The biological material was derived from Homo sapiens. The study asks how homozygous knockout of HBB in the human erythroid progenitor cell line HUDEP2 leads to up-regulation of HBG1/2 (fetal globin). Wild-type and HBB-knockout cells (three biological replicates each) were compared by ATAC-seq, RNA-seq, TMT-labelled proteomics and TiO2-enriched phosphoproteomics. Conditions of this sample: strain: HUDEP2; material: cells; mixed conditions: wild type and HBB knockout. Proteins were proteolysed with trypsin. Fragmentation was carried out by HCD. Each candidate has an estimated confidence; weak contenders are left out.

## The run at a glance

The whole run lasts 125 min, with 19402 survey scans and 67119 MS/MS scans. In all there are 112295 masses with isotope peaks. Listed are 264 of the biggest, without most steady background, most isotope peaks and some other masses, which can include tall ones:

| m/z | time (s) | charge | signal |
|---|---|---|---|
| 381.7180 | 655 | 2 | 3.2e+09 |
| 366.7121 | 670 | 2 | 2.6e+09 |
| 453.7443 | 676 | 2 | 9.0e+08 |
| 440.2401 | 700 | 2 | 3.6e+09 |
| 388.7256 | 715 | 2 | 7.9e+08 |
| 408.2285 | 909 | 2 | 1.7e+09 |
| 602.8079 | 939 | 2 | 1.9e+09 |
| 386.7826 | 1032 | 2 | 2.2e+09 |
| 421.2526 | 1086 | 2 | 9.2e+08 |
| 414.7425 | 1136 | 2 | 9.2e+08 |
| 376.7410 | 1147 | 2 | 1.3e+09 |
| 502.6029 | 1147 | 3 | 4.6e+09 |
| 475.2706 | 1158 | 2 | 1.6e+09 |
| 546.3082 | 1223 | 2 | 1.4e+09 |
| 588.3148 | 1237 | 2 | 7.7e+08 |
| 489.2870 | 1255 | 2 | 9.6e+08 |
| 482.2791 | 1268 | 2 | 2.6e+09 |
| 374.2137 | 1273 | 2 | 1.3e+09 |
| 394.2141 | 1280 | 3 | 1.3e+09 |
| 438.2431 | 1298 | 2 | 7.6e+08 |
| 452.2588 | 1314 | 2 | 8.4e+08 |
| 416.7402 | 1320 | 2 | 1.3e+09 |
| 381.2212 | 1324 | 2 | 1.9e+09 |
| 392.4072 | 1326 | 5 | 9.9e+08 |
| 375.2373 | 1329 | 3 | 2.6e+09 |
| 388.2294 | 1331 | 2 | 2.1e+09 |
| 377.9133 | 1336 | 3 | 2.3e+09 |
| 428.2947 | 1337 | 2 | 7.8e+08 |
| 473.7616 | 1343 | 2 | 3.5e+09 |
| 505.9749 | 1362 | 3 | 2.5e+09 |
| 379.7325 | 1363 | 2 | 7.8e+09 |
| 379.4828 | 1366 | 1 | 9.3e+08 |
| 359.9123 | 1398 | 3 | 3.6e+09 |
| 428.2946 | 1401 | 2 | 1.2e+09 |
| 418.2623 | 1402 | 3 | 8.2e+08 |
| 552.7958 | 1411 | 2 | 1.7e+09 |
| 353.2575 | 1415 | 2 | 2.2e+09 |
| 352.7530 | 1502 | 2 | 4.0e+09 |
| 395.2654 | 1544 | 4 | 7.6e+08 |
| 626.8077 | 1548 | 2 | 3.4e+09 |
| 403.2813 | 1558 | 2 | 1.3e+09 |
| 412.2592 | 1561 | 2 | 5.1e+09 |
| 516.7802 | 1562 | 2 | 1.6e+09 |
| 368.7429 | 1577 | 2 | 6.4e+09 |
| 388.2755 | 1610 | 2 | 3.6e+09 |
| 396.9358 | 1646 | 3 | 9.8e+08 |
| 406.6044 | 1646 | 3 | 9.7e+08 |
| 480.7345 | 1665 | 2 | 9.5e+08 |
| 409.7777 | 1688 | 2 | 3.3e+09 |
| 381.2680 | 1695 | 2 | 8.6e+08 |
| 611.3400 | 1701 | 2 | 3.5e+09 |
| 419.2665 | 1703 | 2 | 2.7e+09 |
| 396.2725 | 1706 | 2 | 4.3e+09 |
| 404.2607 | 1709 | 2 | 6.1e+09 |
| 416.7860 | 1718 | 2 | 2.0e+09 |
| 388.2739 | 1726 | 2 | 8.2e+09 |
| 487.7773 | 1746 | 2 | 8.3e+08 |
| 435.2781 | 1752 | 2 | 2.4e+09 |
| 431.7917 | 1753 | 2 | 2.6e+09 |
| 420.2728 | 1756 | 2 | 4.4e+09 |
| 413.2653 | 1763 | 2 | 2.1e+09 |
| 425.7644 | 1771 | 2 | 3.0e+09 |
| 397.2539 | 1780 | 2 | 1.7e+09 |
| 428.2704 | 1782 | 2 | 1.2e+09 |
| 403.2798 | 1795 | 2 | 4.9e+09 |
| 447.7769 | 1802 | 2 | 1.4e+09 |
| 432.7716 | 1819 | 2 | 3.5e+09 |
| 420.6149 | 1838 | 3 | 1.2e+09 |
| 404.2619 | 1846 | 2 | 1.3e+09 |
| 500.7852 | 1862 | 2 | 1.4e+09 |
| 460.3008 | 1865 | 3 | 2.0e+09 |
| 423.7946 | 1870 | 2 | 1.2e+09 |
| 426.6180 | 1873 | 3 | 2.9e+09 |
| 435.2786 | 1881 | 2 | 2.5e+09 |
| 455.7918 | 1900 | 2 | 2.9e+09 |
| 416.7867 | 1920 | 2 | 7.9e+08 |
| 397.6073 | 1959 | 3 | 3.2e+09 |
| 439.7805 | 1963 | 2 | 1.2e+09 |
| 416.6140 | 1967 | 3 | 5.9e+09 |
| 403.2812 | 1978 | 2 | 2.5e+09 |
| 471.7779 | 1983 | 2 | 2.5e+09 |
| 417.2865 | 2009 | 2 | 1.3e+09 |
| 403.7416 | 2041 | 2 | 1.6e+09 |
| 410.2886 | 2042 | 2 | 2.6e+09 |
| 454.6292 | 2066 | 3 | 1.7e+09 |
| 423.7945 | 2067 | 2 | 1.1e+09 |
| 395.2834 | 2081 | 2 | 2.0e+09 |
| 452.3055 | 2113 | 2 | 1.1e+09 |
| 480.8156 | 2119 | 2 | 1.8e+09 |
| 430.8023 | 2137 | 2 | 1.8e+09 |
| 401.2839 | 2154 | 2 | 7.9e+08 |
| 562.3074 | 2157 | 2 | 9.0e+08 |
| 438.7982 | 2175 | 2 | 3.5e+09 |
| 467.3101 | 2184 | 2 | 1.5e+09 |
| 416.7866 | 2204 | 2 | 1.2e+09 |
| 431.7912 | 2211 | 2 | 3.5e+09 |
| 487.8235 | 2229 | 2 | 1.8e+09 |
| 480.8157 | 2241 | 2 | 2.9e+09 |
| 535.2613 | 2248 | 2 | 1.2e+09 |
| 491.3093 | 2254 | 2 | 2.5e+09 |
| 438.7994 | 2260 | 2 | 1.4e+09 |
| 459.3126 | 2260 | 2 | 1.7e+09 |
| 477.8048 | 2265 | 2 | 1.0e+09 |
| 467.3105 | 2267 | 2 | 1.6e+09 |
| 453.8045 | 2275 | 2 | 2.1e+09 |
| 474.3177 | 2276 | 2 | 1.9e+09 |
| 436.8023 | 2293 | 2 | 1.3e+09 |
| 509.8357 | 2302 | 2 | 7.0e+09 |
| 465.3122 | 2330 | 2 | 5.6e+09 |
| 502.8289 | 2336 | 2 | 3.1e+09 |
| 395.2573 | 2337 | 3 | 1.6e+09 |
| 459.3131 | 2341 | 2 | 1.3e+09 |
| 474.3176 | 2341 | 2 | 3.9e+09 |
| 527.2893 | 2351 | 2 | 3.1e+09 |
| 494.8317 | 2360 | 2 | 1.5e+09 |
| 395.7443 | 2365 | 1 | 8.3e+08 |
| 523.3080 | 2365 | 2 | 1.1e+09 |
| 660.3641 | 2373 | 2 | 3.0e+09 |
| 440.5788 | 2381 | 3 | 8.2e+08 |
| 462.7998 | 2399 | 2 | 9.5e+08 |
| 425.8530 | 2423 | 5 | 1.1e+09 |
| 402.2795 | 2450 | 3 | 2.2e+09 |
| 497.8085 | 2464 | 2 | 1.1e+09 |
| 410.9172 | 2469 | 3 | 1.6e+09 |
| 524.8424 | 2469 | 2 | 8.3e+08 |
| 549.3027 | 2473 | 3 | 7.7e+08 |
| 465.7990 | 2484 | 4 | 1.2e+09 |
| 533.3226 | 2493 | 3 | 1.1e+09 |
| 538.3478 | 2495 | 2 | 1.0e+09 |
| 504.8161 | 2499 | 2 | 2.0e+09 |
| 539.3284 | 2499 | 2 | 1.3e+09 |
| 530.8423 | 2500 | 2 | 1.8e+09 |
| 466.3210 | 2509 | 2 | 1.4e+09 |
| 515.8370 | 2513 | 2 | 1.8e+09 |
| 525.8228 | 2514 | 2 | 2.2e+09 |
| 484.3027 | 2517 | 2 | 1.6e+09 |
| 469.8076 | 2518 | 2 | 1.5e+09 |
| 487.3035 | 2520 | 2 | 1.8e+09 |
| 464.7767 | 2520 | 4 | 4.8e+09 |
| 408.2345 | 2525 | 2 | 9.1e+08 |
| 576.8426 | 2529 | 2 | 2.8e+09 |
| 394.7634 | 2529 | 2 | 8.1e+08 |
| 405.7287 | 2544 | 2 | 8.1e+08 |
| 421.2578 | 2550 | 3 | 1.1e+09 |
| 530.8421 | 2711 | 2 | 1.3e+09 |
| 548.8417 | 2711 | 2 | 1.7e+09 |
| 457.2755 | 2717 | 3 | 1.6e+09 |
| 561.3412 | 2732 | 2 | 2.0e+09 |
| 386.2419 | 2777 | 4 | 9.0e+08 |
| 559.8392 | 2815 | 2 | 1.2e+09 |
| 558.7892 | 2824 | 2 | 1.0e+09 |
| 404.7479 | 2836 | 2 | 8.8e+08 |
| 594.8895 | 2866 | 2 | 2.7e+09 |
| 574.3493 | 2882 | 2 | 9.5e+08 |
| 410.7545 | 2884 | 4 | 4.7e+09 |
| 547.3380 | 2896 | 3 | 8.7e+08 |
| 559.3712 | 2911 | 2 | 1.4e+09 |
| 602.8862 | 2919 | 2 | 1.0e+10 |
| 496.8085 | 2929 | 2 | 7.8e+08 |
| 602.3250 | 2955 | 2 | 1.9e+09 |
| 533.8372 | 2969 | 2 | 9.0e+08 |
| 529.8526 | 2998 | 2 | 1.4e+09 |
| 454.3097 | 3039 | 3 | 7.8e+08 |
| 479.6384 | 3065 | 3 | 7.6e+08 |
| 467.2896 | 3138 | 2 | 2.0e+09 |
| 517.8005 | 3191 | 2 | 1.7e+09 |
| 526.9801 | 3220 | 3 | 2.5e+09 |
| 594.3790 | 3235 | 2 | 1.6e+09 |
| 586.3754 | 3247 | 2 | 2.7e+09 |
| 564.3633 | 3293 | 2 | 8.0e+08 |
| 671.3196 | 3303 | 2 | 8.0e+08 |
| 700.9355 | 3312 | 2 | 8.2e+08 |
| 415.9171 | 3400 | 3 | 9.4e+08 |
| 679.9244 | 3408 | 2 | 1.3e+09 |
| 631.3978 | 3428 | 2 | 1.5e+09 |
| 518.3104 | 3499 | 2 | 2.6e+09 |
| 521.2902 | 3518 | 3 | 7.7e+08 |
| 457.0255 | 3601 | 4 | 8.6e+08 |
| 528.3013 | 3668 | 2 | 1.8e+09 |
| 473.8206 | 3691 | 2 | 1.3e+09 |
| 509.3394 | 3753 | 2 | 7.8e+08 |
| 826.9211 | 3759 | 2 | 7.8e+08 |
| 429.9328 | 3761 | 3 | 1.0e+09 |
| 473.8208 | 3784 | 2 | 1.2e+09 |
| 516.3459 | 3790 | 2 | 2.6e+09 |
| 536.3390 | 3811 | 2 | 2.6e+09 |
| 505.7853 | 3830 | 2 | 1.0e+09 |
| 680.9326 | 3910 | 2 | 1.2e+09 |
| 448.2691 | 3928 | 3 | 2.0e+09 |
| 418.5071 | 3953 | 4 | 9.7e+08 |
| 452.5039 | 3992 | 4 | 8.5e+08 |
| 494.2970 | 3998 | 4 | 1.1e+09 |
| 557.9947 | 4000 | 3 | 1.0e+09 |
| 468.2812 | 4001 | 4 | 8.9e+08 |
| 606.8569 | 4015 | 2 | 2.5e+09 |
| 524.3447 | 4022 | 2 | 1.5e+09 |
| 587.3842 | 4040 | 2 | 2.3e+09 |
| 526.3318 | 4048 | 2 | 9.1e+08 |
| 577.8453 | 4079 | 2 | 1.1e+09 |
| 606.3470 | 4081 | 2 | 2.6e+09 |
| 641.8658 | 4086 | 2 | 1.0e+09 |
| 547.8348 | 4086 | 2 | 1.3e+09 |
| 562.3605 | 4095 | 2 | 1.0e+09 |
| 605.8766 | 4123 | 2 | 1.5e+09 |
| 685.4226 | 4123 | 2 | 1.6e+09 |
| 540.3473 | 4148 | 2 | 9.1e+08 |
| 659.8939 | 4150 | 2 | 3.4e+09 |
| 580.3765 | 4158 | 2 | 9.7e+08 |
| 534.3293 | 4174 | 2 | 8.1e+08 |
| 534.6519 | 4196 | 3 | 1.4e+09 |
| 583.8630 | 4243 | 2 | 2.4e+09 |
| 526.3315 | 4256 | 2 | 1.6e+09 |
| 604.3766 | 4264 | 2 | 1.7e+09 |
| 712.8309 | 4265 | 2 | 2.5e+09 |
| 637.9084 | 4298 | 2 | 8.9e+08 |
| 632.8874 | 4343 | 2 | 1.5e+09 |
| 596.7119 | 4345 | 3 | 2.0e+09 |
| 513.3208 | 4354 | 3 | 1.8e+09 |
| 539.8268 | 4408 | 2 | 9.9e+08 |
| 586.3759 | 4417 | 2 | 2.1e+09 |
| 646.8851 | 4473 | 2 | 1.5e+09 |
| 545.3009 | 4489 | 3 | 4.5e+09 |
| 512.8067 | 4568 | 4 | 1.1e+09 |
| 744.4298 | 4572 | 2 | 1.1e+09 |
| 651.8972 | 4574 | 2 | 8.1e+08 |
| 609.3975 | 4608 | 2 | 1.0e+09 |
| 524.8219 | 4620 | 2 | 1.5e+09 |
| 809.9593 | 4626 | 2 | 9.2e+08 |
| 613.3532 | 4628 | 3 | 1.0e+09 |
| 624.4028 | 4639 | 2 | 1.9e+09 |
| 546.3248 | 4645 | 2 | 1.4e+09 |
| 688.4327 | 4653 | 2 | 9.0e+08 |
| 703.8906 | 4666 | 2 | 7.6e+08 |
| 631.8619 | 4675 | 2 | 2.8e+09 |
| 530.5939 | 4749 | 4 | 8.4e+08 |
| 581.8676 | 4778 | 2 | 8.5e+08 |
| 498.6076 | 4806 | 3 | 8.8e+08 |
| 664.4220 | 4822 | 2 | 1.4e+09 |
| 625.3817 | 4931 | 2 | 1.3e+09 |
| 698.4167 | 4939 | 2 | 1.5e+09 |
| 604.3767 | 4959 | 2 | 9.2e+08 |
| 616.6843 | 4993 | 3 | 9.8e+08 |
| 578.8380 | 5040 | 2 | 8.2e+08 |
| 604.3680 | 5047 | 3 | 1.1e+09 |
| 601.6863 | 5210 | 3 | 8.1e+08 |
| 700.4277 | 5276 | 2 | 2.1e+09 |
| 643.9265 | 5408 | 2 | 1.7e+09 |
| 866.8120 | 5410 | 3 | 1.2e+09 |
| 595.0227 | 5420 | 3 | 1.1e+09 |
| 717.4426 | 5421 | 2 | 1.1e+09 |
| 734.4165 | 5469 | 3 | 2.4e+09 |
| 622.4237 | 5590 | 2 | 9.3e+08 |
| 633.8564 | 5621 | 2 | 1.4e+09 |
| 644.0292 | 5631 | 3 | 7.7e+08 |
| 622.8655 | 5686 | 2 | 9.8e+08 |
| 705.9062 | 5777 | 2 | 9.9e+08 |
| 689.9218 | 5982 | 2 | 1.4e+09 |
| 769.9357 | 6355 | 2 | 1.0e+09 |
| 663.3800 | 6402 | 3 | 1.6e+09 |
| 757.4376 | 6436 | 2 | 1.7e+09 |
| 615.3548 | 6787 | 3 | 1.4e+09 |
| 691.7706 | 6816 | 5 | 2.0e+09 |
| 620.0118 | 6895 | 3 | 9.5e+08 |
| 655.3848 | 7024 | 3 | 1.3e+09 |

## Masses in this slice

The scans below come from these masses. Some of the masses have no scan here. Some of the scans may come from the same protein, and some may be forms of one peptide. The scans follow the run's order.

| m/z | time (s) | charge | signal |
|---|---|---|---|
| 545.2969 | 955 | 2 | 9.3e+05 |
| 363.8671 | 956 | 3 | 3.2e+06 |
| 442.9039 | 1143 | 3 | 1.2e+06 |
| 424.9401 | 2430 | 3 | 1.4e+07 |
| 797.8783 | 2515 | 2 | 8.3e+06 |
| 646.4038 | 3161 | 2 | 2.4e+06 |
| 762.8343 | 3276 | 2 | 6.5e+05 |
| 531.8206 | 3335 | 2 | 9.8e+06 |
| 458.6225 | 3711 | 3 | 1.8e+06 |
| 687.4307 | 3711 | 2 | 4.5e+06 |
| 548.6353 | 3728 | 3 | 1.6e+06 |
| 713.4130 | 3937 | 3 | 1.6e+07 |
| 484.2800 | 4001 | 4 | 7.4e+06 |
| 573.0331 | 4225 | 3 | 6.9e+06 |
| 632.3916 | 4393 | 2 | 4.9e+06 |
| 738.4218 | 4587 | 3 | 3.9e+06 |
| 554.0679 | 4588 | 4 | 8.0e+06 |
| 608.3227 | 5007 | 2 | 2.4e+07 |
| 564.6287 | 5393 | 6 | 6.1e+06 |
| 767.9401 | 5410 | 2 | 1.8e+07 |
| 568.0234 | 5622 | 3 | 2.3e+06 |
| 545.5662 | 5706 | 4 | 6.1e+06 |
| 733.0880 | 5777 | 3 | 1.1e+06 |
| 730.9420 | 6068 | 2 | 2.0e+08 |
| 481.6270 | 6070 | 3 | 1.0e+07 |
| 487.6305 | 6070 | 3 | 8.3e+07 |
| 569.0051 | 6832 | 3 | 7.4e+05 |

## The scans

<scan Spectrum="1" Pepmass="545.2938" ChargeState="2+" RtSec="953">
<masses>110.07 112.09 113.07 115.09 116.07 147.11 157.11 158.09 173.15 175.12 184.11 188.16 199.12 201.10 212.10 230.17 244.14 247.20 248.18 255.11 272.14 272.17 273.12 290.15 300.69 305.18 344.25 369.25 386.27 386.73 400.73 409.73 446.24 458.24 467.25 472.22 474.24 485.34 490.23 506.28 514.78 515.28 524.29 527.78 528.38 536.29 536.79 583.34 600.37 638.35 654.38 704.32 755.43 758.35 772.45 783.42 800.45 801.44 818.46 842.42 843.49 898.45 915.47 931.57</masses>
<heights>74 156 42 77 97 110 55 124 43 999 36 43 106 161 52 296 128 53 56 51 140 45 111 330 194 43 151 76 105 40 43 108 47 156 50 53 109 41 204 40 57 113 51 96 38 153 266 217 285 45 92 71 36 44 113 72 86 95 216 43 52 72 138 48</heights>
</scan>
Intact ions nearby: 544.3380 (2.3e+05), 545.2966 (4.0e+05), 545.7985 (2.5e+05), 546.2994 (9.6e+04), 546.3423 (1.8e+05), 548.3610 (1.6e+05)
Best candidate: [TMT6plex]-RVDAEN[Deamidated]R
ID confidence: probable, 90%
Explained peaks:
R-NH3 immonium: 112.09
y1-H2O: 157.11
y1-NH3: 158.09
y1: 175.12
intact tag: 230.17
y2-H2O: 272.14
y2-NH3: 273.12
y2: 290.15
b1: 386.27
b5^2+: 400.73
b6^2+: 458.24
y4-H2O: 472.22
b2: 485.34
y4: 490.23
parent-H2O^2+: 536.29
parent-NH3^2+: 536.79
b3-NH3: 583.34
b3: 600.37
b4-NH3: 654.38
y6: 704.32
a5: 772.45
b5-NH3: 783.42
b5: 800.45
b6-NH3: 898.45
b6: 915.47

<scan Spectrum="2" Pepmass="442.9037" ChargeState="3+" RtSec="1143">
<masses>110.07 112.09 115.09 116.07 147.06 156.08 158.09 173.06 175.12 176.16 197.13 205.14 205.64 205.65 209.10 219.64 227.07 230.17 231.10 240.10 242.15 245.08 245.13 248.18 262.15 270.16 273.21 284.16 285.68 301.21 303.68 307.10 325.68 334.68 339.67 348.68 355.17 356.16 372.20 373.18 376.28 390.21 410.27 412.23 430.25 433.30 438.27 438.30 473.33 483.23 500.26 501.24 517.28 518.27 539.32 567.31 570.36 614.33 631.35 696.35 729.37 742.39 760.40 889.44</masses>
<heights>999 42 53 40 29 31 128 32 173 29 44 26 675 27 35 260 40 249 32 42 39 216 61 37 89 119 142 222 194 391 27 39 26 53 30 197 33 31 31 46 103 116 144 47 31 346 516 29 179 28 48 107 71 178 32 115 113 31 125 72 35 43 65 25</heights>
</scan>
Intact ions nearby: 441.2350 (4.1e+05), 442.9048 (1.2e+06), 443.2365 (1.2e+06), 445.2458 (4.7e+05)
Best candidate: [TMT6plex]-AHEELQQSR
ID confidence: secure, 99%
Explained peaks:
H immonium: 110.07
R-NH3 immonium: 112.09
y1-NH3: 158.09
y1: 175.12
b2^2+: 219.64
intact tag: 230.17
internal LQ: 242.15
y2-NH3: 245.13
y2: 262.15
a1: 273.21
b3^2+: 284.16
b1: 301.21
b4-H2O^2+: 339.67
b4^2+: 348.68
y3-H2O: 372.20
y3-NH3: 373.18
y3: 390.21
a2: 410.27
b2: 438.27
y4-H2O: 500.26
y4-NH3: 501.24
y4: 518.27
a3: 539.32
b3: 567.31
y5-NH3: 614.33
y5: 631.35
b4: 696.35
y6-H2O: 742.39
y6: 760.40
y7: 889.44

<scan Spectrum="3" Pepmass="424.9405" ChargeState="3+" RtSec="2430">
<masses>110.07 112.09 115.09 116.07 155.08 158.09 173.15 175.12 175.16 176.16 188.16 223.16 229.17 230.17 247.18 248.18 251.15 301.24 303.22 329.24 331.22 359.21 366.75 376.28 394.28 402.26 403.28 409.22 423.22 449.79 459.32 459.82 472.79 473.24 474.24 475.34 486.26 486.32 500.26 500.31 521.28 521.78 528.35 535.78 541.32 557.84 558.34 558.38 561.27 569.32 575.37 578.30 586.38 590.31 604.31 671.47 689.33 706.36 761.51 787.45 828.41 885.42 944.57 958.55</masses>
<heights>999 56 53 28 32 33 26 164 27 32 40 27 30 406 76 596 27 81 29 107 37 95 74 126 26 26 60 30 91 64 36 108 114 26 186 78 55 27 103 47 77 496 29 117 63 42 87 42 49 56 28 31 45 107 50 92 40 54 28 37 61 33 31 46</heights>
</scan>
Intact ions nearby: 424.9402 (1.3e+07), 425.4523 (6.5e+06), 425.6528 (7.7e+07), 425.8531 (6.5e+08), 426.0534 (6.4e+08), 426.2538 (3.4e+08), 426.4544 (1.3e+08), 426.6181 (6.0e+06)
Best candidate: not identified

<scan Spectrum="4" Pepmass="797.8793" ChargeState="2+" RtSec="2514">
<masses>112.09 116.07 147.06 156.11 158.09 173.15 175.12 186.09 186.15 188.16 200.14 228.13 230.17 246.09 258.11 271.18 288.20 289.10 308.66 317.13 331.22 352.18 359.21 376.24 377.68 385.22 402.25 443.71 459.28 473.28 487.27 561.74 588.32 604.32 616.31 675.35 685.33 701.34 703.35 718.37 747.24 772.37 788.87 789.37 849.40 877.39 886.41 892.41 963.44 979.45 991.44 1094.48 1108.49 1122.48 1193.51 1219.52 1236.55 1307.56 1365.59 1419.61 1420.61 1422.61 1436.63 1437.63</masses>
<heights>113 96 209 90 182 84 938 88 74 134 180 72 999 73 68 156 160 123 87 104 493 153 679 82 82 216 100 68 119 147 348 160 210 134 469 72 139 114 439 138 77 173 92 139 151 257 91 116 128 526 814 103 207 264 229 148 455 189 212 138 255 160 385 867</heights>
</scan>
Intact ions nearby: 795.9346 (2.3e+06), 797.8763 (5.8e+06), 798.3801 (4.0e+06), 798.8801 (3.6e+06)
Best candidate: [+229.1629]-EQESC[+71.0371]NMANIR
ID confidence: probable, 90%
Explained peaks:
R-NH3 immonium: 112.09
y1-NH3: 158.09
y1: 175.12
internal AN: 186.09
internal NI-CO: 200.14
internal NI: 228.13
intact tag: 230.17
internal NM: 246.09
internal QE: 258.11
y2-NH3: 271.18
y2: 288.20
internal C[+71.0371]N: 289.10
internal NMA: 317.13
a1: 331.22
b1: 359.21
y3-NH3: 385.22
y3: 402.25
a2: 459.28
y4: 473.28
b2: 487.27
a3: 588.32
y5: 604.32
b3: 616.31
a4: 675.35
b4-H2O: 685.33
y6-NH3: 701.34
b4: 703.35
y6: 718.37
parent-H2O^2+: 788.87
parent-NH3^2+: 789.37
a5: 849.40
b5: 877.39
y7: 892.41
a6: 963.44
y8: 979.45
b6: 991.44
a7: 1094.48
y9: 1108.49
b7: 1122.48
b8: 1193.51
y10-NH3: 1219.52
y10: 1236.55
b9: 1307.56

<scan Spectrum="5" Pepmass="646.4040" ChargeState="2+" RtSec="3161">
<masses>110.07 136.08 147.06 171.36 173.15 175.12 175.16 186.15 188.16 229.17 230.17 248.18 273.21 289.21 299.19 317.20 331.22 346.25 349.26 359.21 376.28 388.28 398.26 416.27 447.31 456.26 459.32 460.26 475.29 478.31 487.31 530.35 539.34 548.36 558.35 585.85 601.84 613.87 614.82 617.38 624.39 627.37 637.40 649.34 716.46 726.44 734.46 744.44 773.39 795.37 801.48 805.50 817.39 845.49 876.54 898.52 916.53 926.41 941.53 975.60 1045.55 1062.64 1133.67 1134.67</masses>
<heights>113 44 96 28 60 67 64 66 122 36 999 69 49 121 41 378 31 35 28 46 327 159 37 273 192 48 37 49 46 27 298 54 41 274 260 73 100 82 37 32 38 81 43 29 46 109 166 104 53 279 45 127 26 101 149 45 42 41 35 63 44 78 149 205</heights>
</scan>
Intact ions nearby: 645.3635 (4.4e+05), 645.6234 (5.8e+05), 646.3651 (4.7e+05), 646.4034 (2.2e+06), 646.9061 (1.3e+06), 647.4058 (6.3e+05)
Best candidate: [TMT6plex]-SVAASVTAK[TMT6plex]
ID confidence: secure, 99%
Explained peaks:
intact tag: 230.17
a1: 289.21
b1: 317.20
y1: 376.28
a2: 388.28
b2-H2O: 398.26
b2: 416.27
y2: 447.31
a3: 459.32
b3: 487.31
y3-H2O: 530.35
y3: 548.36
b4: 558.35
b5-H2O: 627.37
parent-H2O^2+: 637.40
y5-H2O: 716.46
b6-H2O: 726.44
y5: 734.46
b6: 744.44
y6: 805.50
b7: 845.49
y7: 876.54
b8-H2O: 898.52
b8: 916.53
y8: 975.60

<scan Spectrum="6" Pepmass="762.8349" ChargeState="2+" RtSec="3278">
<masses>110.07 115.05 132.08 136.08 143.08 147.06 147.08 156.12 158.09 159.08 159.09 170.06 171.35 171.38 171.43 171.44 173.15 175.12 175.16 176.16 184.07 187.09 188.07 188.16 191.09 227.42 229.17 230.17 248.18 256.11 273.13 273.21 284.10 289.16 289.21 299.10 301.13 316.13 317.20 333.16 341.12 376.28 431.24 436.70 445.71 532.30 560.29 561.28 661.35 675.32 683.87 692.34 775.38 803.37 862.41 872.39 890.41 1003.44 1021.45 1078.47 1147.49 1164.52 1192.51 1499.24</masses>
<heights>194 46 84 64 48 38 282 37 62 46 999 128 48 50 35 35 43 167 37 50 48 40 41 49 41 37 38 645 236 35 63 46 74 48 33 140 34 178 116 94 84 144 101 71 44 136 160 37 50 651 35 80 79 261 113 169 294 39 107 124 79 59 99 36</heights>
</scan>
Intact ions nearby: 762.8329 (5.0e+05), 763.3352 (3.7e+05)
Best candidate: [TMT6plex]-SNEDQSMGNWQ
ID confidence: secure, 99%
Explained peaks:
y1: 147.08
W immonium: 159.09
intact tag: 230.17
internal NW-CO: 273.13
a1: 289.21
internal NW: 301.13
y2-NH3: 316.13
b1: 317.20
y2: 333.16
b2: 431.24
a3: 532.30
b3: 560.29
b4: 675.32
a5: 775.38
b5: 803.37
a6: 862.41
b6-H2O: 872.39
b6: 890.41
b7-H2O: 1003.44
b7: 1021.45
b8: 1078.47
a9: 1164.52
b9: 1192.51

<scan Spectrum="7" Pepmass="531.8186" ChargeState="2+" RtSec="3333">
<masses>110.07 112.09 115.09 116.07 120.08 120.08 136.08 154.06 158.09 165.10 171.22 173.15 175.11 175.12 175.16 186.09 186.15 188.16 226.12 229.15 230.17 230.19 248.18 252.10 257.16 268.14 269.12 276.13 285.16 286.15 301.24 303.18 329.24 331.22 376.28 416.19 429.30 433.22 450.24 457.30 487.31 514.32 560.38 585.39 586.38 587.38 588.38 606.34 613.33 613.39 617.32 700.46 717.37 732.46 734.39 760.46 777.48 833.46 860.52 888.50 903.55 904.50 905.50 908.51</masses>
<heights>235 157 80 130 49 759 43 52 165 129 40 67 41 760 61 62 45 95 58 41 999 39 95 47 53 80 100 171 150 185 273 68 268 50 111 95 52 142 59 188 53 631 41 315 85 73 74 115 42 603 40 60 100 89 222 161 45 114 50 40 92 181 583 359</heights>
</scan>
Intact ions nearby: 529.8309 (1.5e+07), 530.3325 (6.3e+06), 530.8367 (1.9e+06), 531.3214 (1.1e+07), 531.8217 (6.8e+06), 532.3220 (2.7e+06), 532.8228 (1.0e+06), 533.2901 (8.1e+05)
Best candidate: [TMT6plex]-VQGVFQR
ID confidence: secure, 99%
Explained peaks:
R-NH3 immonium: 112.09
F immonium: 120.08
y1-NH3: 158.09
y1: 175.12
internal QG: 186.09
intact tag: 230.17
internal FQ: 276.13
internal QGV: 285.16
y2-NH3: 286.15
a1: 301.24
y2: 303.18
b1: 329.24
a2: 429.30
y3-NH3: 433.22
y3: 450.24
b2: 457.30
b3: 514.32
a4: 585.39
y5: 606.34
b4: 613.39
y6-NH3: 717.37
a5: 732.46
y6: 734.39
b5: 760.46

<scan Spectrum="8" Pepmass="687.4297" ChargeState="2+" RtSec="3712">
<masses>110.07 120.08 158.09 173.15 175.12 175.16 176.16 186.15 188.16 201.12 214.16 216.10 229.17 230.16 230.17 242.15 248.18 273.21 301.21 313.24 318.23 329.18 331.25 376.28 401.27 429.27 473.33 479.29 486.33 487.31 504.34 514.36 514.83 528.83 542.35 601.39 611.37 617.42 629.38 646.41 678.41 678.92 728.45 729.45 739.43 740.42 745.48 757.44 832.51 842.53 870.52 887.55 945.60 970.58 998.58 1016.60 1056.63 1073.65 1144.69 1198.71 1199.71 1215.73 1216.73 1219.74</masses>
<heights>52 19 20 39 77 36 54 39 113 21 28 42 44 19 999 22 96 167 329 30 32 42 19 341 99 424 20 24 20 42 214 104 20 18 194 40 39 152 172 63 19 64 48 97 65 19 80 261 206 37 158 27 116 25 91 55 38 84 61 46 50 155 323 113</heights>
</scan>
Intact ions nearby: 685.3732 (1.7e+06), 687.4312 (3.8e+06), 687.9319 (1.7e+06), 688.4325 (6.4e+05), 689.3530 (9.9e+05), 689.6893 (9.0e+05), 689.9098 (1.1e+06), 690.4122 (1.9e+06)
Best candidate: [TMT6plex]-AQLSQLQK[TMT6plex]
ID confidence: secure, 99%
Explained peaks:
internal LS: 201.12
internal QL-CO: 214.16
internal SQ: 216.10
intact tag: 230.17
internal QL: 242.15
a1: 273.21
b1: 301.21
internal QLS: 329.18
y1: 376.28
a2: 401.27
b2: 429.27
y2-H2O: 486.33
y2-NH3: 487.31
y2: 504.34
a3: 514.36
b3: 542.35
a4: 601.39
b4-H2O: 611.37
y3: 617.42
b4: 629.38
parent-NH3^2+: 678.92
y4-NH3: 728.45
a5: 729.45
b5-H2O: 739.43
y4: 745.48
b5: 757.44
y5: 832.51
a6: 842.53
b6: 870.52
y6: 945.60
a7: 970.58
b7: 998.58
y7-NH3: 1056.63
y7: 1073.65

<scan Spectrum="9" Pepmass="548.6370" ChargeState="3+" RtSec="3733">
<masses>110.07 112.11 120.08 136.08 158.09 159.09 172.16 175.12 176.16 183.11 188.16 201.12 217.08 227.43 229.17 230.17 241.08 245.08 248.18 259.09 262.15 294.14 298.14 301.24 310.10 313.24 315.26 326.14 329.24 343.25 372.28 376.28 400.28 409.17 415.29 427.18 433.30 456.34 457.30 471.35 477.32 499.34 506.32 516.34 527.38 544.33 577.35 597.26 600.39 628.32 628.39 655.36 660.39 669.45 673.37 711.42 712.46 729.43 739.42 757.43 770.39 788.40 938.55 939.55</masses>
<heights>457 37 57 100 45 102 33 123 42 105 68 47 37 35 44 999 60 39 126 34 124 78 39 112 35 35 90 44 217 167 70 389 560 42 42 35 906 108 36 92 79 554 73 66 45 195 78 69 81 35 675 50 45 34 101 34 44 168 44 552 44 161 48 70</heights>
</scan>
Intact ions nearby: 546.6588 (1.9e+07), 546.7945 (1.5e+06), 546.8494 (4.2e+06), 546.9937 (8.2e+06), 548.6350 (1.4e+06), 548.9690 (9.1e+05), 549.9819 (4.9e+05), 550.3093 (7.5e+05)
Best candidate: [TMT6plex]-VAVEEVDEE[Dehydrated]GK[TMT6plex]
ID confidence: favoured, 75%
Runners-up: [TMT6plex]-VAVEEVDE[Dehydrated]EGK[TMT6plex] (outside chance, 15%)
The site of the modification is ambiguous.
Explained peaks (top candidate):
internal DE-CO: 217.08
intact tag: 230.17
internal EE[Dehydrated]: 241.08
internal DE: 245.08
internal EE: 259.09
a1: 301.24
b1: 329.24
a2: 372.28
y1: 376.28
b2: 400.28
y2-H2O: 415.29
y2: 433.30
a3: 471.35
b3: 499.34
y3: 544.33
a4: 600.39
b4: 628.39
y4-H2O: 655.36
y4: 673.37
a5: 729.43
b5-H2O: 739.42
b5: 757.43
y5-H2O: 770.39
y5: 788.40

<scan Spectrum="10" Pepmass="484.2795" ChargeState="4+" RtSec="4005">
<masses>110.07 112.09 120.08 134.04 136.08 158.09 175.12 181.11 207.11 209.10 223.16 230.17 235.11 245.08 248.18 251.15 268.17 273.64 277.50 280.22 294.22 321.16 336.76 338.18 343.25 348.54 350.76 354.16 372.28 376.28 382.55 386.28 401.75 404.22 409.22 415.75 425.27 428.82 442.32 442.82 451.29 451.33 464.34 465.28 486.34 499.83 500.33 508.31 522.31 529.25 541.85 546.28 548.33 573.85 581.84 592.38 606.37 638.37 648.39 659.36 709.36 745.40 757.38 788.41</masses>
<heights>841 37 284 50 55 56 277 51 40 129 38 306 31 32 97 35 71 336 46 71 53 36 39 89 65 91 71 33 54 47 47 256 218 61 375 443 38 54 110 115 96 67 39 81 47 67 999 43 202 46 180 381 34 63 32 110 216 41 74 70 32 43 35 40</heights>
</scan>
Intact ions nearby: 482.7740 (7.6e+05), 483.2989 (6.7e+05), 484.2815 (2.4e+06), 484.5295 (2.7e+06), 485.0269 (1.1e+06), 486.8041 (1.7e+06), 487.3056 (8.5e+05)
Best candidate: [TMT6plex]-K[TMT6plex]LALDM[Oxidation]EIHAYR
ID confidence: secure, 99%
Explained peaks:
H immonium: 110.07
R-NH3 immonium: 112.09
Y immonium: 136.08
y1-NH3: 158.09
y1: 175.12
internal HA-CO: 181.11
internal AY-CO: 207.11
internal HA: 209.10
internal IH-CO: 223.16
intact tag: 230.17
internal AY: 235.11
internal IH: 251.15
y4^2+: 273.64
b1^2+: 294.22
y2-NH3: 321.16
y2: 338.18
b2^2+: 350.76
b3^2+: 386.28
y3: 409.22
b4^2+: 442.82
b5^2+: 500.33
y4-NH3: 529.25
y4: 546.28
b6^2+: 573.85
b7^2+: 638.37
y5: 659.36
y6: 788.41

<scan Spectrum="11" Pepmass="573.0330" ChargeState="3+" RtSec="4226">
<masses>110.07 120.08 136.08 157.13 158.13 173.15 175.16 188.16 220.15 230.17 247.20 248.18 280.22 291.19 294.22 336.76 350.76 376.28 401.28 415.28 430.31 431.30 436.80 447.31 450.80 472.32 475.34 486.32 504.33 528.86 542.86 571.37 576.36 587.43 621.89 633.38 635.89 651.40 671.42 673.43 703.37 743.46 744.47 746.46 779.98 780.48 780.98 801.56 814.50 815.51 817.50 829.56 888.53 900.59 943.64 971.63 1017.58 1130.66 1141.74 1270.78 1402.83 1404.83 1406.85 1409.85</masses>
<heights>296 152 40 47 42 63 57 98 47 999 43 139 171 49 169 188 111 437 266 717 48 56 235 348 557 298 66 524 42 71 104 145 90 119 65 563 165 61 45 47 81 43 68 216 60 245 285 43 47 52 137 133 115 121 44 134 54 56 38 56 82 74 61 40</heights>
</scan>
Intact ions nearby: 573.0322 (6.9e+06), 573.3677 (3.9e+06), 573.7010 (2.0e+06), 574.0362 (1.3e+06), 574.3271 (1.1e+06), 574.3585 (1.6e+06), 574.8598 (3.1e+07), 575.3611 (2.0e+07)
Best candidate: [TMT6plex]-K[TMT6plex]LEAALGEAK[TMT6plex]
ID confidence: secure, 99%
Explained peaks:
intact tag: 230.17
b1^2+: 294.22
b2^2+: 350.76
y1: 376.28
b3^2+: 415.28
y2: 447.31
b4^2+: 450.80
b5^2+: 486.32
b6^2+: 542.86
b7^2+: 571.37
y3: 576.36
b1: 587.43
y4: 633.38
b8^2+: 635.89
y5: 746.46
a3: 801.56
y6: 817.50
b3: 829.56
y7: 888.53
b4: 900.59
a5: 943.64
b5: 971.63
y8: 1017.58
y9: 1130.66
b7: 1141.74
b8: 1270.78

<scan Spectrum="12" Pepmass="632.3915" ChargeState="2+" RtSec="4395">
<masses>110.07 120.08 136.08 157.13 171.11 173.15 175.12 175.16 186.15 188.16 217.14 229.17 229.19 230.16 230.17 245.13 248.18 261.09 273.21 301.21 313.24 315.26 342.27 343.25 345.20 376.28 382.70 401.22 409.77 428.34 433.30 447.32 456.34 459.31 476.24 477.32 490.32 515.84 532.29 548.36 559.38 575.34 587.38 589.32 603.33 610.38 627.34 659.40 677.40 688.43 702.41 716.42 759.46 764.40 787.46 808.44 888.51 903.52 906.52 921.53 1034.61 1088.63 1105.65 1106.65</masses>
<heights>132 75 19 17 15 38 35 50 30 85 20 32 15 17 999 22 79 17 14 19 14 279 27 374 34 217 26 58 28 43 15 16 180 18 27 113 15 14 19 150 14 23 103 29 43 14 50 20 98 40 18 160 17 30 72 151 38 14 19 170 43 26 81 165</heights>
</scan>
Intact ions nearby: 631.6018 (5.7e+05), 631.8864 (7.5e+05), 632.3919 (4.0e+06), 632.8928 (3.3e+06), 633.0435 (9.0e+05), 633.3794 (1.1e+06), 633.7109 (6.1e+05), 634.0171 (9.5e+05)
Best candidate: [TMT6plex]-IIMEATK[TMT6plex]
ID confidence: secure, 99%
Explained peaks:
internal IM-CO: 217.14
intact tag: 230.17
internal IM: 245.13
internal ME: 261.09
a1: 315.26
b1: 343.25
y1: 376.28
a2: 428.34
b2: 456.34
y2: 477.32
y3: 548.36
a3: 559.38
b3: 587.38
y4-H2O: 659.40
y4: 677.40
a4: 688.43
b4: 716.42
a5: 759.46
b5: 787.46
y5: 808.44
b6: 888.51
y6-H2O: 903.52
y6: 921.53

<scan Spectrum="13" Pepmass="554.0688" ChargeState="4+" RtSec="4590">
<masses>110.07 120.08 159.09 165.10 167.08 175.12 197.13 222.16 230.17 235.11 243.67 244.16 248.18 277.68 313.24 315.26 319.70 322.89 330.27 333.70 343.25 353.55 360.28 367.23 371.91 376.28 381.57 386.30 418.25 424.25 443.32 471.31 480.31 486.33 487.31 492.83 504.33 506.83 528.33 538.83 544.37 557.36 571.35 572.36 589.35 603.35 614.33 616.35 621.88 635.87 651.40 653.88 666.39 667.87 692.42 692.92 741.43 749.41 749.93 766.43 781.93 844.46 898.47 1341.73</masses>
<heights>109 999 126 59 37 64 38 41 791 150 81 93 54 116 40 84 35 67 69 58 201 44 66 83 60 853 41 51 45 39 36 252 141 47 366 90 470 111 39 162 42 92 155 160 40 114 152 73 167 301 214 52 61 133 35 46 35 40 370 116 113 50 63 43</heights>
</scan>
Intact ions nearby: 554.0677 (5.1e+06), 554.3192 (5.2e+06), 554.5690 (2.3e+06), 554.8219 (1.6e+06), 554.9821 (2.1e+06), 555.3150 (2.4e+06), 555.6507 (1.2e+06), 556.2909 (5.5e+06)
Best candidate: [TMT6plex]-LQTM[Oxidation]K[TMT6plex]EELDFQK[TMT6plex]
ID confidence: secure, 99%
Explained peaks:
F immonium: 120.08
intact tag: 230.17
y2-NH3^2+: 244.16
a1: 315.26
b1: 343.25
y1: 376.28
a2: 443.32
b2: 471.31
y2-H2O: 486.33
y2-NH3: 487.31
y2: 504.33
b5^2+: 538.83
a3: 544.37
b3: 572.36
b6^2+: 603.35
internal K[TMT6plex]EE: 616.35
y3: 651.40
b7^2+: 667.87
y4: 766.43
b9^2+: 781.93

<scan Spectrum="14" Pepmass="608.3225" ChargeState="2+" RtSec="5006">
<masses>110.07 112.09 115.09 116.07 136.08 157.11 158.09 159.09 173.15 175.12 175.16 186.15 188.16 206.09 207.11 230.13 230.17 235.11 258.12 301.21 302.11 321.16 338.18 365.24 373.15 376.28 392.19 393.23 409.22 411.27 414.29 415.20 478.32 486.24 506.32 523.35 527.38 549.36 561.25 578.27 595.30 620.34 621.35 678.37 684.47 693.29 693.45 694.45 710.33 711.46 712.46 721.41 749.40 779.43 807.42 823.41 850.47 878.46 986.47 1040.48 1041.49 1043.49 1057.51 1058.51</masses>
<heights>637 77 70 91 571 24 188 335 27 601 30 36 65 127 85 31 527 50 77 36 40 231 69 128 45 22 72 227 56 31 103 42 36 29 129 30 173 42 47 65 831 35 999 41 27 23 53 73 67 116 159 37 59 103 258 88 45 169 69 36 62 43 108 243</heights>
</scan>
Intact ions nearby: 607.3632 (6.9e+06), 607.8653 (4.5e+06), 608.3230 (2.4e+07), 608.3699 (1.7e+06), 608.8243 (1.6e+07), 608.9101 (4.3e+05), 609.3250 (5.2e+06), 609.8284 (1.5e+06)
Best candidate: [TMT6plex]-YLDWAYR
ID confidence: secure, 99%
Explained peaks:
R-NH3 immonium: 112.09
Y immonium: 136.08
y1-H2O: 157.11
y1-NH3: 158.09
W immonium: 159.09
y1: 175.12
internal AY-CO: 207.11
internal WA-CO: 230.13
intact tag: 230.17
internal AY: 235.11
internal WA: 258.12
internal DW: 302.11
y2-NH3: 321.16
y2: 338.18
a1: 365.24
internal DWA: 373.15
y3-NH3: 392.19
b1: 393.23
y3: 409.22
internal LDW: 415.20
a2: 478.32
internal LDWA: 486.24
b2: 506.32
y4-NH3: 578.27
y4: 595.30
b3: 621.35
y5-NH3: 693.29
y5: 710.33
a4: 779.43
b4: 807.42
y6: 823.41
a5: 850.47
b5: 878.46

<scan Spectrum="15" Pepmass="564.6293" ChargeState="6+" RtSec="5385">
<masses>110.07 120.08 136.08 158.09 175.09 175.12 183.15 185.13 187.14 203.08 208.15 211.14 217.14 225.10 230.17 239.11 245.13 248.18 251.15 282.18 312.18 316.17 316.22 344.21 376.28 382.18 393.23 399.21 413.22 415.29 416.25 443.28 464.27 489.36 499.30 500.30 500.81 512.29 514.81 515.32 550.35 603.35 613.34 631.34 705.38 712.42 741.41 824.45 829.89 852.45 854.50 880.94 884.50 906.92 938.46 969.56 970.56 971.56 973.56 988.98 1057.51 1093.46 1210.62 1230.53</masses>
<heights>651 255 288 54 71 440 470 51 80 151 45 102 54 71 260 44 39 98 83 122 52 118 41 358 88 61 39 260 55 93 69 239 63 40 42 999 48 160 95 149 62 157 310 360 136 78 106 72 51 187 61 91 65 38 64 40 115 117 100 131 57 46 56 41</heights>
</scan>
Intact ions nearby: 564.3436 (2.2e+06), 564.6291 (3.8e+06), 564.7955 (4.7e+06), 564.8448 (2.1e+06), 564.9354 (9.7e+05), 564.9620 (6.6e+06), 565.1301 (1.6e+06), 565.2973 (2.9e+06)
Best candidate: [TMT6plex]-NVGMPIAMLLHTDGAHERPGGDATVTISHR
ID confidence: secure, 99%
Explained peaks:
H immonium: 110.07
y1-NH3: 158.09
internal AM-CO: 175.09
y1: 175.12
internal PI-CO: 183.15
internal IA: 185.13
internal AM: 203.08
internal PI: 211.14
internal ML-CO: 217.14
internal SH: 225.10
intact tag: 230.17
internal HT: 239.11
internal ML: 245.13
internal LH: 251.15
internal PIA: 282.18
y2: 312.18
internal IAM: 316.17
a1: 316.22
b1: 344.21
y3-NH3: 382.18
y3: 399.21
internal MPIA: 413.22
a2: 415.29
b2: 443.28
b3: 500.30
y4: 512.29
a4: 603.35
y5: 613.34
b4: 631.34
y6: 712.42
b6-NH3: 824.45
y17^2+: 880.94
y8: 884.50
y18^2+: 938.46
y19^2+: 988.98
y20^2+: 1057.51
y12: 1210.62

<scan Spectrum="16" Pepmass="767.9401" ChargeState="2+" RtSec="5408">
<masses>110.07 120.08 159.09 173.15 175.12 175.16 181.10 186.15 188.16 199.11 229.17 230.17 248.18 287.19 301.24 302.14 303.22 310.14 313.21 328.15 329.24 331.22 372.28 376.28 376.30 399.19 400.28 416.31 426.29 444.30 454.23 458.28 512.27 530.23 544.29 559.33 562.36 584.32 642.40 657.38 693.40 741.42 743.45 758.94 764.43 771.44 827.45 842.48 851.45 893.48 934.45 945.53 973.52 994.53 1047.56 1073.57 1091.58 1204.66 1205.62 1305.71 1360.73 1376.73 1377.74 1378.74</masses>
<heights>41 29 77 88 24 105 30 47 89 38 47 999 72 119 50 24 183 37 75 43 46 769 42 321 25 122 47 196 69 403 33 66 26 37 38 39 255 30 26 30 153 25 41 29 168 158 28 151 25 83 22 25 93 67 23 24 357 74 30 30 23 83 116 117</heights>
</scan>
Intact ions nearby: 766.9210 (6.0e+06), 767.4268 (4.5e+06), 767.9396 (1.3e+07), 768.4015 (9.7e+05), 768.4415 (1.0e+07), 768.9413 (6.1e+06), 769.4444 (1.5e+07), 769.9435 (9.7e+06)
Best candidate: [TMT6plex]-TLPTEAMWK[TMT6plex]
ID confidence: secure, 99%
Explained peaks:
W immonium: 159.09
internal PT-H2O: 181.10
internal PT: 199.11
intact tag: 230.17
internal TEA: 302.14
a1: 303.22
internal PTE-H2O: 310.14
internal PTE: 328.15
b1: 331.22
y1: 376.28
internal PTEA: 399.19
a2: 416.31
b2-H2O: 426.29
b2: 444.30
internal PTEAM: 530.23
y2: 562.36
b4: 642.40
y3: 693.40
a5: 743.45
parent-H2O^2+: 758.94
y4: 764.43
b5: 771.44
b6: 842.48
y5: 893.48
a7: 945.53
b7: 973.52
y6: 994.53
y7-H2O: 1073.57
y7: 1091.58
y8: 1204.66

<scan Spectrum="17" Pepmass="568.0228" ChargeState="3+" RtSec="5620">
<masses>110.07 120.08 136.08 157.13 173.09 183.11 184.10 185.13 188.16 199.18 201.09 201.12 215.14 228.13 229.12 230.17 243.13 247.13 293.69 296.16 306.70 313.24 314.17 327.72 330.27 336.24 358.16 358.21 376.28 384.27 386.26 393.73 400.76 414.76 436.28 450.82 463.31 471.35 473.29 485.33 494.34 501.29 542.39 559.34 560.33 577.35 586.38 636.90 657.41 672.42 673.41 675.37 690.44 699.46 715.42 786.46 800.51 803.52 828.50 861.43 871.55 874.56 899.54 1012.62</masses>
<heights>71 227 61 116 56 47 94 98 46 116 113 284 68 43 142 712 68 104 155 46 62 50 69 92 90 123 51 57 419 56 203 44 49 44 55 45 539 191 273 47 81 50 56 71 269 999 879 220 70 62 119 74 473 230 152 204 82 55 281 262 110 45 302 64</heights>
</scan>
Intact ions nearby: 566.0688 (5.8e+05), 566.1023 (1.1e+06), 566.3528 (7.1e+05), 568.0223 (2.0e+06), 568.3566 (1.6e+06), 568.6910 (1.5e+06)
Best candidate: LK[TMT6plex]DLEALLNSK[TMT6plex]
ID confidence: secure, 99%
Explained peaks:
internal AL-CO: 157.13
internal EA-CO: 173.09
internal AL: 185.13
internal EA: 201.09
internal DL-CO: 201.12
internal LE-CO: 215.14
internal LN: 228.13
internal DL: 229.12
intact tag: 230.17
internal LE: 243.13
b3^2+: 293.69
internal LEA-H2O: 296.16
internal LEA: 314.17
internal DLE: 358.16
y1: 376.28
b5^2+: 414.76
y2: 463.31
b2: 471.35
internal K[TMT6plex]D: 473.29
y3-H2O: 559.34
y3-NH3: 560.33
y3: 577.35
b3: 586.38
y4-H2O: 672.42
y4-NH3: 673.41
y4: 690.44
b4: 699.46
internal K[TMT6plex]DLE: 715.42
a5: 800.51
y5: 803.52
b5: 828.50
a6: 871.55
y6: 874.56
b6: 899.54
b7: 1012.62

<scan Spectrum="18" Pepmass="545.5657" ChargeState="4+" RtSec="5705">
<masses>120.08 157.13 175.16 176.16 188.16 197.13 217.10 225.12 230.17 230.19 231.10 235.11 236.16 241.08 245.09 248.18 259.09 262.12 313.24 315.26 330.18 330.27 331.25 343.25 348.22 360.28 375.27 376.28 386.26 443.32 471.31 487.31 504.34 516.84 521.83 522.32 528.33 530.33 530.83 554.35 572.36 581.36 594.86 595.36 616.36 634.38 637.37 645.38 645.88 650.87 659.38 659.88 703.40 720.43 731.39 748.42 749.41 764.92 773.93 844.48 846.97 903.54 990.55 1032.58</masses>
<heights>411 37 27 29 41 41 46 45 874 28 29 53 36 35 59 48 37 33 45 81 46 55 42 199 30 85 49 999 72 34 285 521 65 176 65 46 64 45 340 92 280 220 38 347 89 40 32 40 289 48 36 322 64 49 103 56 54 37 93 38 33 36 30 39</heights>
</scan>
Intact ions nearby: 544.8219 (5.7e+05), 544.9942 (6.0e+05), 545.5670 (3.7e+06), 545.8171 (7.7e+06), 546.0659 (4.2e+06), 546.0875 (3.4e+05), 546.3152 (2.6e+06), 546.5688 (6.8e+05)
Relative to scan 13, the neutral mass is about 34.01 Da lighter. Shared peaks include scan 13's b1, b2, b3, y1 and y2. Moved by the same mass, divided by the ion's charge: scan 13's b9^2+ to 764.92.
Best candidate: [TMT6plex]-LQTMK[TMT6plex]EELD[Dehydrated]FQK[TMT6plex]
ID confidence: probable, 85%
Runners-up: anything else (outside chance, 15%)
Explained peaks:
F immonium: 120.08
internal D[Dehydrated]F-CO: 217.10
intact tag: 230.17
internal EE-CO: 231.10
internal EE-H2O: 241.08
internal D[Dehydrated]F: 245.09
internal EE: 259.09
a1: 315.26
b1: 343.25
y1: 376.28
a2: 443.32
b2: 471.31
y2-NH3: 487.31
y2: 504.34
b5-H2O^2+: 521.83
b5-NH3^2+: 522.32
b5^2+: 530.83
b3-H2O: 554.35
b3: 572.36
b6^2+: 595.36
y3-NH3: 634.38
b7-H2O^2+: 650.87
b7^2+: 659.88
b4: 703.40
y4-NH3: 731.39
y4: 748.42
b9^2+: 764.92
y5-NH3: 844.48
y6: 990.55

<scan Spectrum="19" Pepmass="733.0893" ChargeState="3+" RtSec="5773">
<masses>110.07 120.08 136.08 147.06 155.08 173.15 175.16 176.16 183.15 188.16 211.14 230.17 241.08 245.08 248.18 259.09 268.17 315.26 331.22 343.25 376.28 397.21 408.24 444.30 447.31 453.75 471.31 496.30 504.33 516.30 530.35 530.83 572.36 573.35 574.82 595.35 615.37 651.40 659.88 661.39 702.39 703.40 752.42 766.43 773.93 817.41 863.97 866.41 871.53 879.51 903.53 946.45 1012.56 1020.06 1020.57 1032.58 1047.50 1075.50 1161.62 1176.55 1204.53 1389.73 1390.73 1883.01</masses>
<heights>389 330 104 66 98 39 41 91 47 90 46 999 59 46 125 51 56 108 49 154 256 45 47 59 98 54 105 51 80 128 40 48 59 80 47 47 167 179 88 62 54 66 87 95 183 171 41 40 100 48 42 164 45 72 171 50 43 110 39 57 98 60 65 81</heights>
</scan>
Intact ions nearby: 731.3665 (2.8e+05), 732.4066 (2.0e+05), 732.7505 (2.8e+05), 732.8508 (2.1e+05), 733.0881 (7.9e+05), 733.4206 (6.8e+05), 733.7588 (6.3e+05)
Compared with scan 13, the neutral mass is about 16.00 Da lighter. Recurring here: scan 13's b1, b2, b3, y1, y2, y3 and y4. Moved by the same mass, divided by the ion's charge: that scan's b5^2+ to 530.83, b6^2+ to 595.35, b7^2+ to 659.88, b9^2+ to 773.93.
Best candidate: [TMT6plex]-LQTMK[TMT6plex]EELDFQK[TMT6plex]
ID confidence: secure, 99%
Explained peaks:
F immonium: 120.08
intact tag: 230.17
a1: 315.26
b1: 343.25
y1: 376.28
b2: 471.31
y2: 504.33
b5^2+: 530.83
b3: 572.36
b6^2+: 595.35
y3: 651.40
b7^2+: 659.88
b4: 703.40
y4: 766.43
b9^2+: 773.93
y10^2+: 863.97
y5: 879.51

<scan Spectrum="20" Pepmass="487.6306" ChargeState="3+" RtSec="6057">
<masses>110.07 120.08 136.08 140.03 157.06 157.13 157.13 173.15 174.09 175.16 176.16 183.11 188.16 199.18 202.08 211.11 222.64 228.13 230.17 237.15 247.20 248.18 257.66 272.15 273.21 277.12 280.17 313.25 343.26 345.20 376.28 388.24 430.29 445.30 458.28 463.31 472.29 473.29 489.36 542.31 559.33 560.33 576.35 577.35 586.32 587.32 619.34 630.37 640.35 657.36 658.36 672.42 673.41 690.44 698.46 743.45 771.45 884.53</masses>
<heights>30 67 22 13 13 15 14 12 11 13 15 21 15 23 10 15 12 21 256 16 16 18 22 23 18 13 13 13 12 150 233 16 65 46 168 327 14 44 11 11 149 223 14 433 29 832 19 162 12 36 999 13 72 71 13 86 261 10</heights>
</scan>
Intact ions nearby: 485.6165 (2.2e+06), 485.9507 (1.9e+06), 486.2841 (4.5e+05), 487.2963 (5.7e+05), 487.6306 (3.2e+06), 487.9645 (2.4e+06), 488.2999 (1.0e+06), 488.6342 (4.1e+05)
Against scan 17, the neutral mass is about 241.18 Da lighter. Recurring here: that scan's y1, y2, y3 and y4. Moved by the same mass: scan 17's b3 to 345.20 (b1 here), b4 to 458.28 (b2 here), b5 to 587.32 (b3 here), b6 to 658.36 (b4 here), b7 to 771.45 (b5 here).
Best candidate: [TMT6plex]-DLEALLNSK[TMT6plex]
ID confidence: secure, 99%
Explained peaks:
internal NS-CO: 174.09
internal NS: 202.08
internal LN: 228.13
intact tag: 230.17
y3-H2O^2+: 280.17
b1: 345.20
y1: 376.28
a2: 430.29
y2-H2O: 445.30
b2: 458.28
y2: 463.31
a3: 559.33
y3-NH3: 560.33
y3: 577.35
b3: 587.32
a4: 630.37
b4-H2O: 640.35
b4: 658.36
y4-H2O: 672.42
y4-NH3: 673.41
y4: 690.44
a5: 743.45
b5: 771.45
b6: 884.53

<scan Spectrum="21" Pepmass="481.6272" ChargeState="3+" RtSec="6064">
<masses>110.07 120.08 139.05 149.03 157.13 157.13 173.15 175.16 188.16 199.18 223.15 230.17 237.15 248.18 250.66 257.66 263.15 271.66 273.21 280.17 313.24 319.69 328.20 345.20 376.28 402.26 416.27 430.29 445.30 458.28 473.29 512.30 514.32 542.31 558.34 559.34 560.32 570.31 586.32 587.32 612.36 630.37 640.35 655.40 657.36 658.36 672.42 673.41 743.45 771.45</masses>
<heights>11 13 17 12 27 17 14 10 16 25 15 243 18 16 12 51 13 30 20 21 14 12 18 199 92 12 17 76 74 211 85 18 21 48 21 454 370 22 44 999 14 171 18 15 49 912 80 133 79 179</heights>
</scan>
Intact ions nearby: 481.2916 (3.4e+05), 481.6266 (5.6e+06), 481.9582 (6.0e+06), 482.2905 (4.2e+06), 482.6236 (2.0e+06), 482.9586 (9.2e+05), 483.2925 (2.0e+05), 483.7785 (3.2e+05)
Relative to scan 20, the neutral mass is about 18.01 Da lighter. Recurring here: scan 20's b1, b2, b3, b4, b5 and y1. Shifted by that mass: that scan's y2 to 445.30, y3 to 559.34, y4 to 672.42.
Best candidate: [TMT6plex]-DLEALLNS[Dehydrated]K[TMT6plex]
ID confidence: probable, 90%
Explained peaks:
y2^2+: 223.15
intact tag: 230.17
y3-NH3^2+: 271.66
y3^2+: 280.17
y4-NH3^2+: 328.20
b1: 345.20
y1: 376.28
a2: 430.29
y2: 445.30
b2: 458.28
y3-NH3: 542.31
y3: 559.34
b3: 587.32
a4: 630.37
b4-H2O: 640.35
y4-NH3: 655.40
b4: 658.36
y4: 672.42
a5: 743.45
b5: 771.45

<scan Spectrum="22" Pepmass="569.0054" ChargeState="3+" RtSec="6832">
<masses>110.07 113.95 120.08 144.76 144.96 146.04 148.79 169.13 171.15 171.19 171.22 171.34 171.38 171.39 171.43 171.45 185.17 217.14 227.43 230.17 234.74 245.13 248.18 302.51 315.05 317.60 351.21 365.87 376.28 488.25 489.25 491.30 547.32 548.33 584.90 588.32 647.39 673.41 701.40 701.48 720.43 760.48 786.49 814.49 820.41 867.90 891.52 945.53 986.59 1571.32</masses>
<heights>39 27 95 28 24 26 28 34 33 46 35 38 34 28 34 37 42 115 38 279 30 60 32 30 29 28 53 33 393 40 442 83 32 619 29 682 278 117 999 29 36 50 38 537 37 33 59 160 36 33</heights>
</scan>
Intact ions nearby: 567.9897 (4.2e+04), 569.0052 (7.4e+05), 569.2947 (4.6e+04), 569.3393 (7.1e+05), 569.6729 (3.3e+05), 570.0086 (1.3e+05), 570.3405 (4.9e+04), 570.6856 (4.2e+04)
Best candidate: [TMT6plex]-GSDVIIMLVGN[Deamidated]K[TMT6plex]
ID confidence: secure, 99%
Explained peaks:
internal IM-CO: 217.14
intact tag: 230.17
internal IM: 245.13
y1: 376.28
b3: 489.25
y2: 491.30
y3: 548.33
b4: 588.32
y4: 647.39
a5: 673.41
b5: 701.40
y5: 760.48
a6: 786.49
b6: 814.49
y6: 891.52
b7: 945.53

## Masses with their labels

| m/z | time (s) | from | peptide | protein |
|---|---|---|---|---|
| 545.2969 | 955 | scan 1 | [TMT6plex]-RVDAEN[Deamidated]R | LMNA |
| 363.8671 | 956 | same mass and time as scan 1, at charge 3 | [TMT6plex]-RVDAEN[Deamidated]R | LMNA |
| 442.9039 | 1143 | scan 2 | [TMT6plex]-AHEELQQSR | LMNA |
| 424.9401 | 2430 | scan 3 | unassigned | - |
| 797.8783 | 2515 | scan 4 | [+229.1629]-EQESC[+71.0371]NMANIR | UTP6 |
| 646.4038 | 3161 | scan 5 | [TMT6plex]-SVAASVTAK[TMT6plex] | ZNF592 |
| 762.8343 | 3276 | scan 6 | [TMT6plex]-SNEDQSMGNWQ | LMNA |
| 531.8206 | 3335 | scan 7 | [TMT6plex]-VQGVFQR | UTP6 |
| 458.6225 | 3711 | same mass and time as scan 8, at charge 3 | [TMT6plex]-AQLSQLQK[TMT6plex] | LMNA |
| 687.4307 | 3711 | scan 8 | [TMT6plex]-AQLSQLQK[TMT6plex] | LMNA |
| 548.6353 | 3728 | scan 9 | [TMT6plex]-VAVEEVDEE[Dehydrated]GK[TMT6plex] (site uncertain) | LMNA |
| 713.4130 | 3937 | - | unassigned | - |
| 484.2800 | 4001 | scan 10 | [TMT6plex]-K[TMT6plex]LALDM[Oxidation]EIHAYR | LMNA |
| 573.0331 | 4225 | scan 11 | [TMT6plex]-K[TMT6plex]LEAALGEAK[TMT6plex] | LMNA |
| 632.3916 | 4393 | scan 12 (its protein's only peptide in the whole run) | [TMT6plex]-IIMEATK[TMT6plex] | POLK (rests on one peptide) |
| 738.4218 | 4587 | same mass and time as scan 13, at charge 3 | [TMT6plex]-LQTM[Oxidation]K[TMT6plex]EELDFQK[TMT6plex] | LMNA |
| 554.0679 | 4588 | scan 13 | [TMT6plex]-LQTM[Oxidation]K[TMT6plex]EELDFQK[TMT6plex] | LMNA |
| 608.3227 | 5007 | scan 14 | [TMT6plex]-YLDWAYR | UTP6 |
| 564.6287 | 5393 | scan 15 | [TMT6plex]-NVGMPIAMLLHTDGAHERPGGDATVTISHR | MTHFD2 |
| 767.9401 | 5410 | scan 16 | [TMT6plex]-TLPTEAMWK[TMT6plex] | UTP6 |
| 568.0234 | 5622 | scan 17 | LK[TMT6plex]DLEALLNSK[TMT6plex] | LMNA |
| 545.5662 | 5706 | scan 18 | [TMT6plex]-LQTMK[TMT6plex]EELD[Dehydrated]FQK[TMT6plex] | LMNA |
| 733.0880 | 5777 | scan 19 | [TMT6plex]-LQTMK[TMT6plex]EELDFQK[TMT6plex] | LMNA |
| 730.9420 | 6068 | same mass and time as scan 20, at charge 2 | [TMT6plex]-DLEALLNSK[TMT6plex] | LMNA |
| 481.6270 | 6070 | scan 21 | [TMT6plex]-DLEALLNS[Dehydrated]K[TMT6plex] | LMNA |
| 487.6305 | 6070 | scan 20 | [TMT6plex]-DLEALLNSK[TMT6plex] | LMNA |
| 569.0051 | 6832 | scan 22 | [TMT6plex]-GSDVIIMLVGN[Deamidated]K[TMT6plex] | RAB6A (or a close relative) |

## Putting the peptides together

- Scans 1, 2, 6, 8, 9, 10, 11, 13, 17, 18, 19, 20 and 21: 10 peptides of Prelamin-A/C (LMNA, P02545). These scans cover residues 134-144, 171-180, 190-208, 288-296, 304-311, 366-377, 440-450 and 458-468 of its 664 residues.
- Scans 4, 7, 14 and 16: 4 peptides of U3 small nucleolar RNA-associated protein 6 homolog (UTP6, Q9NYH9). These scans cover residues 92-98, 319-327, 480-486 and 520-530 of its 597 residues.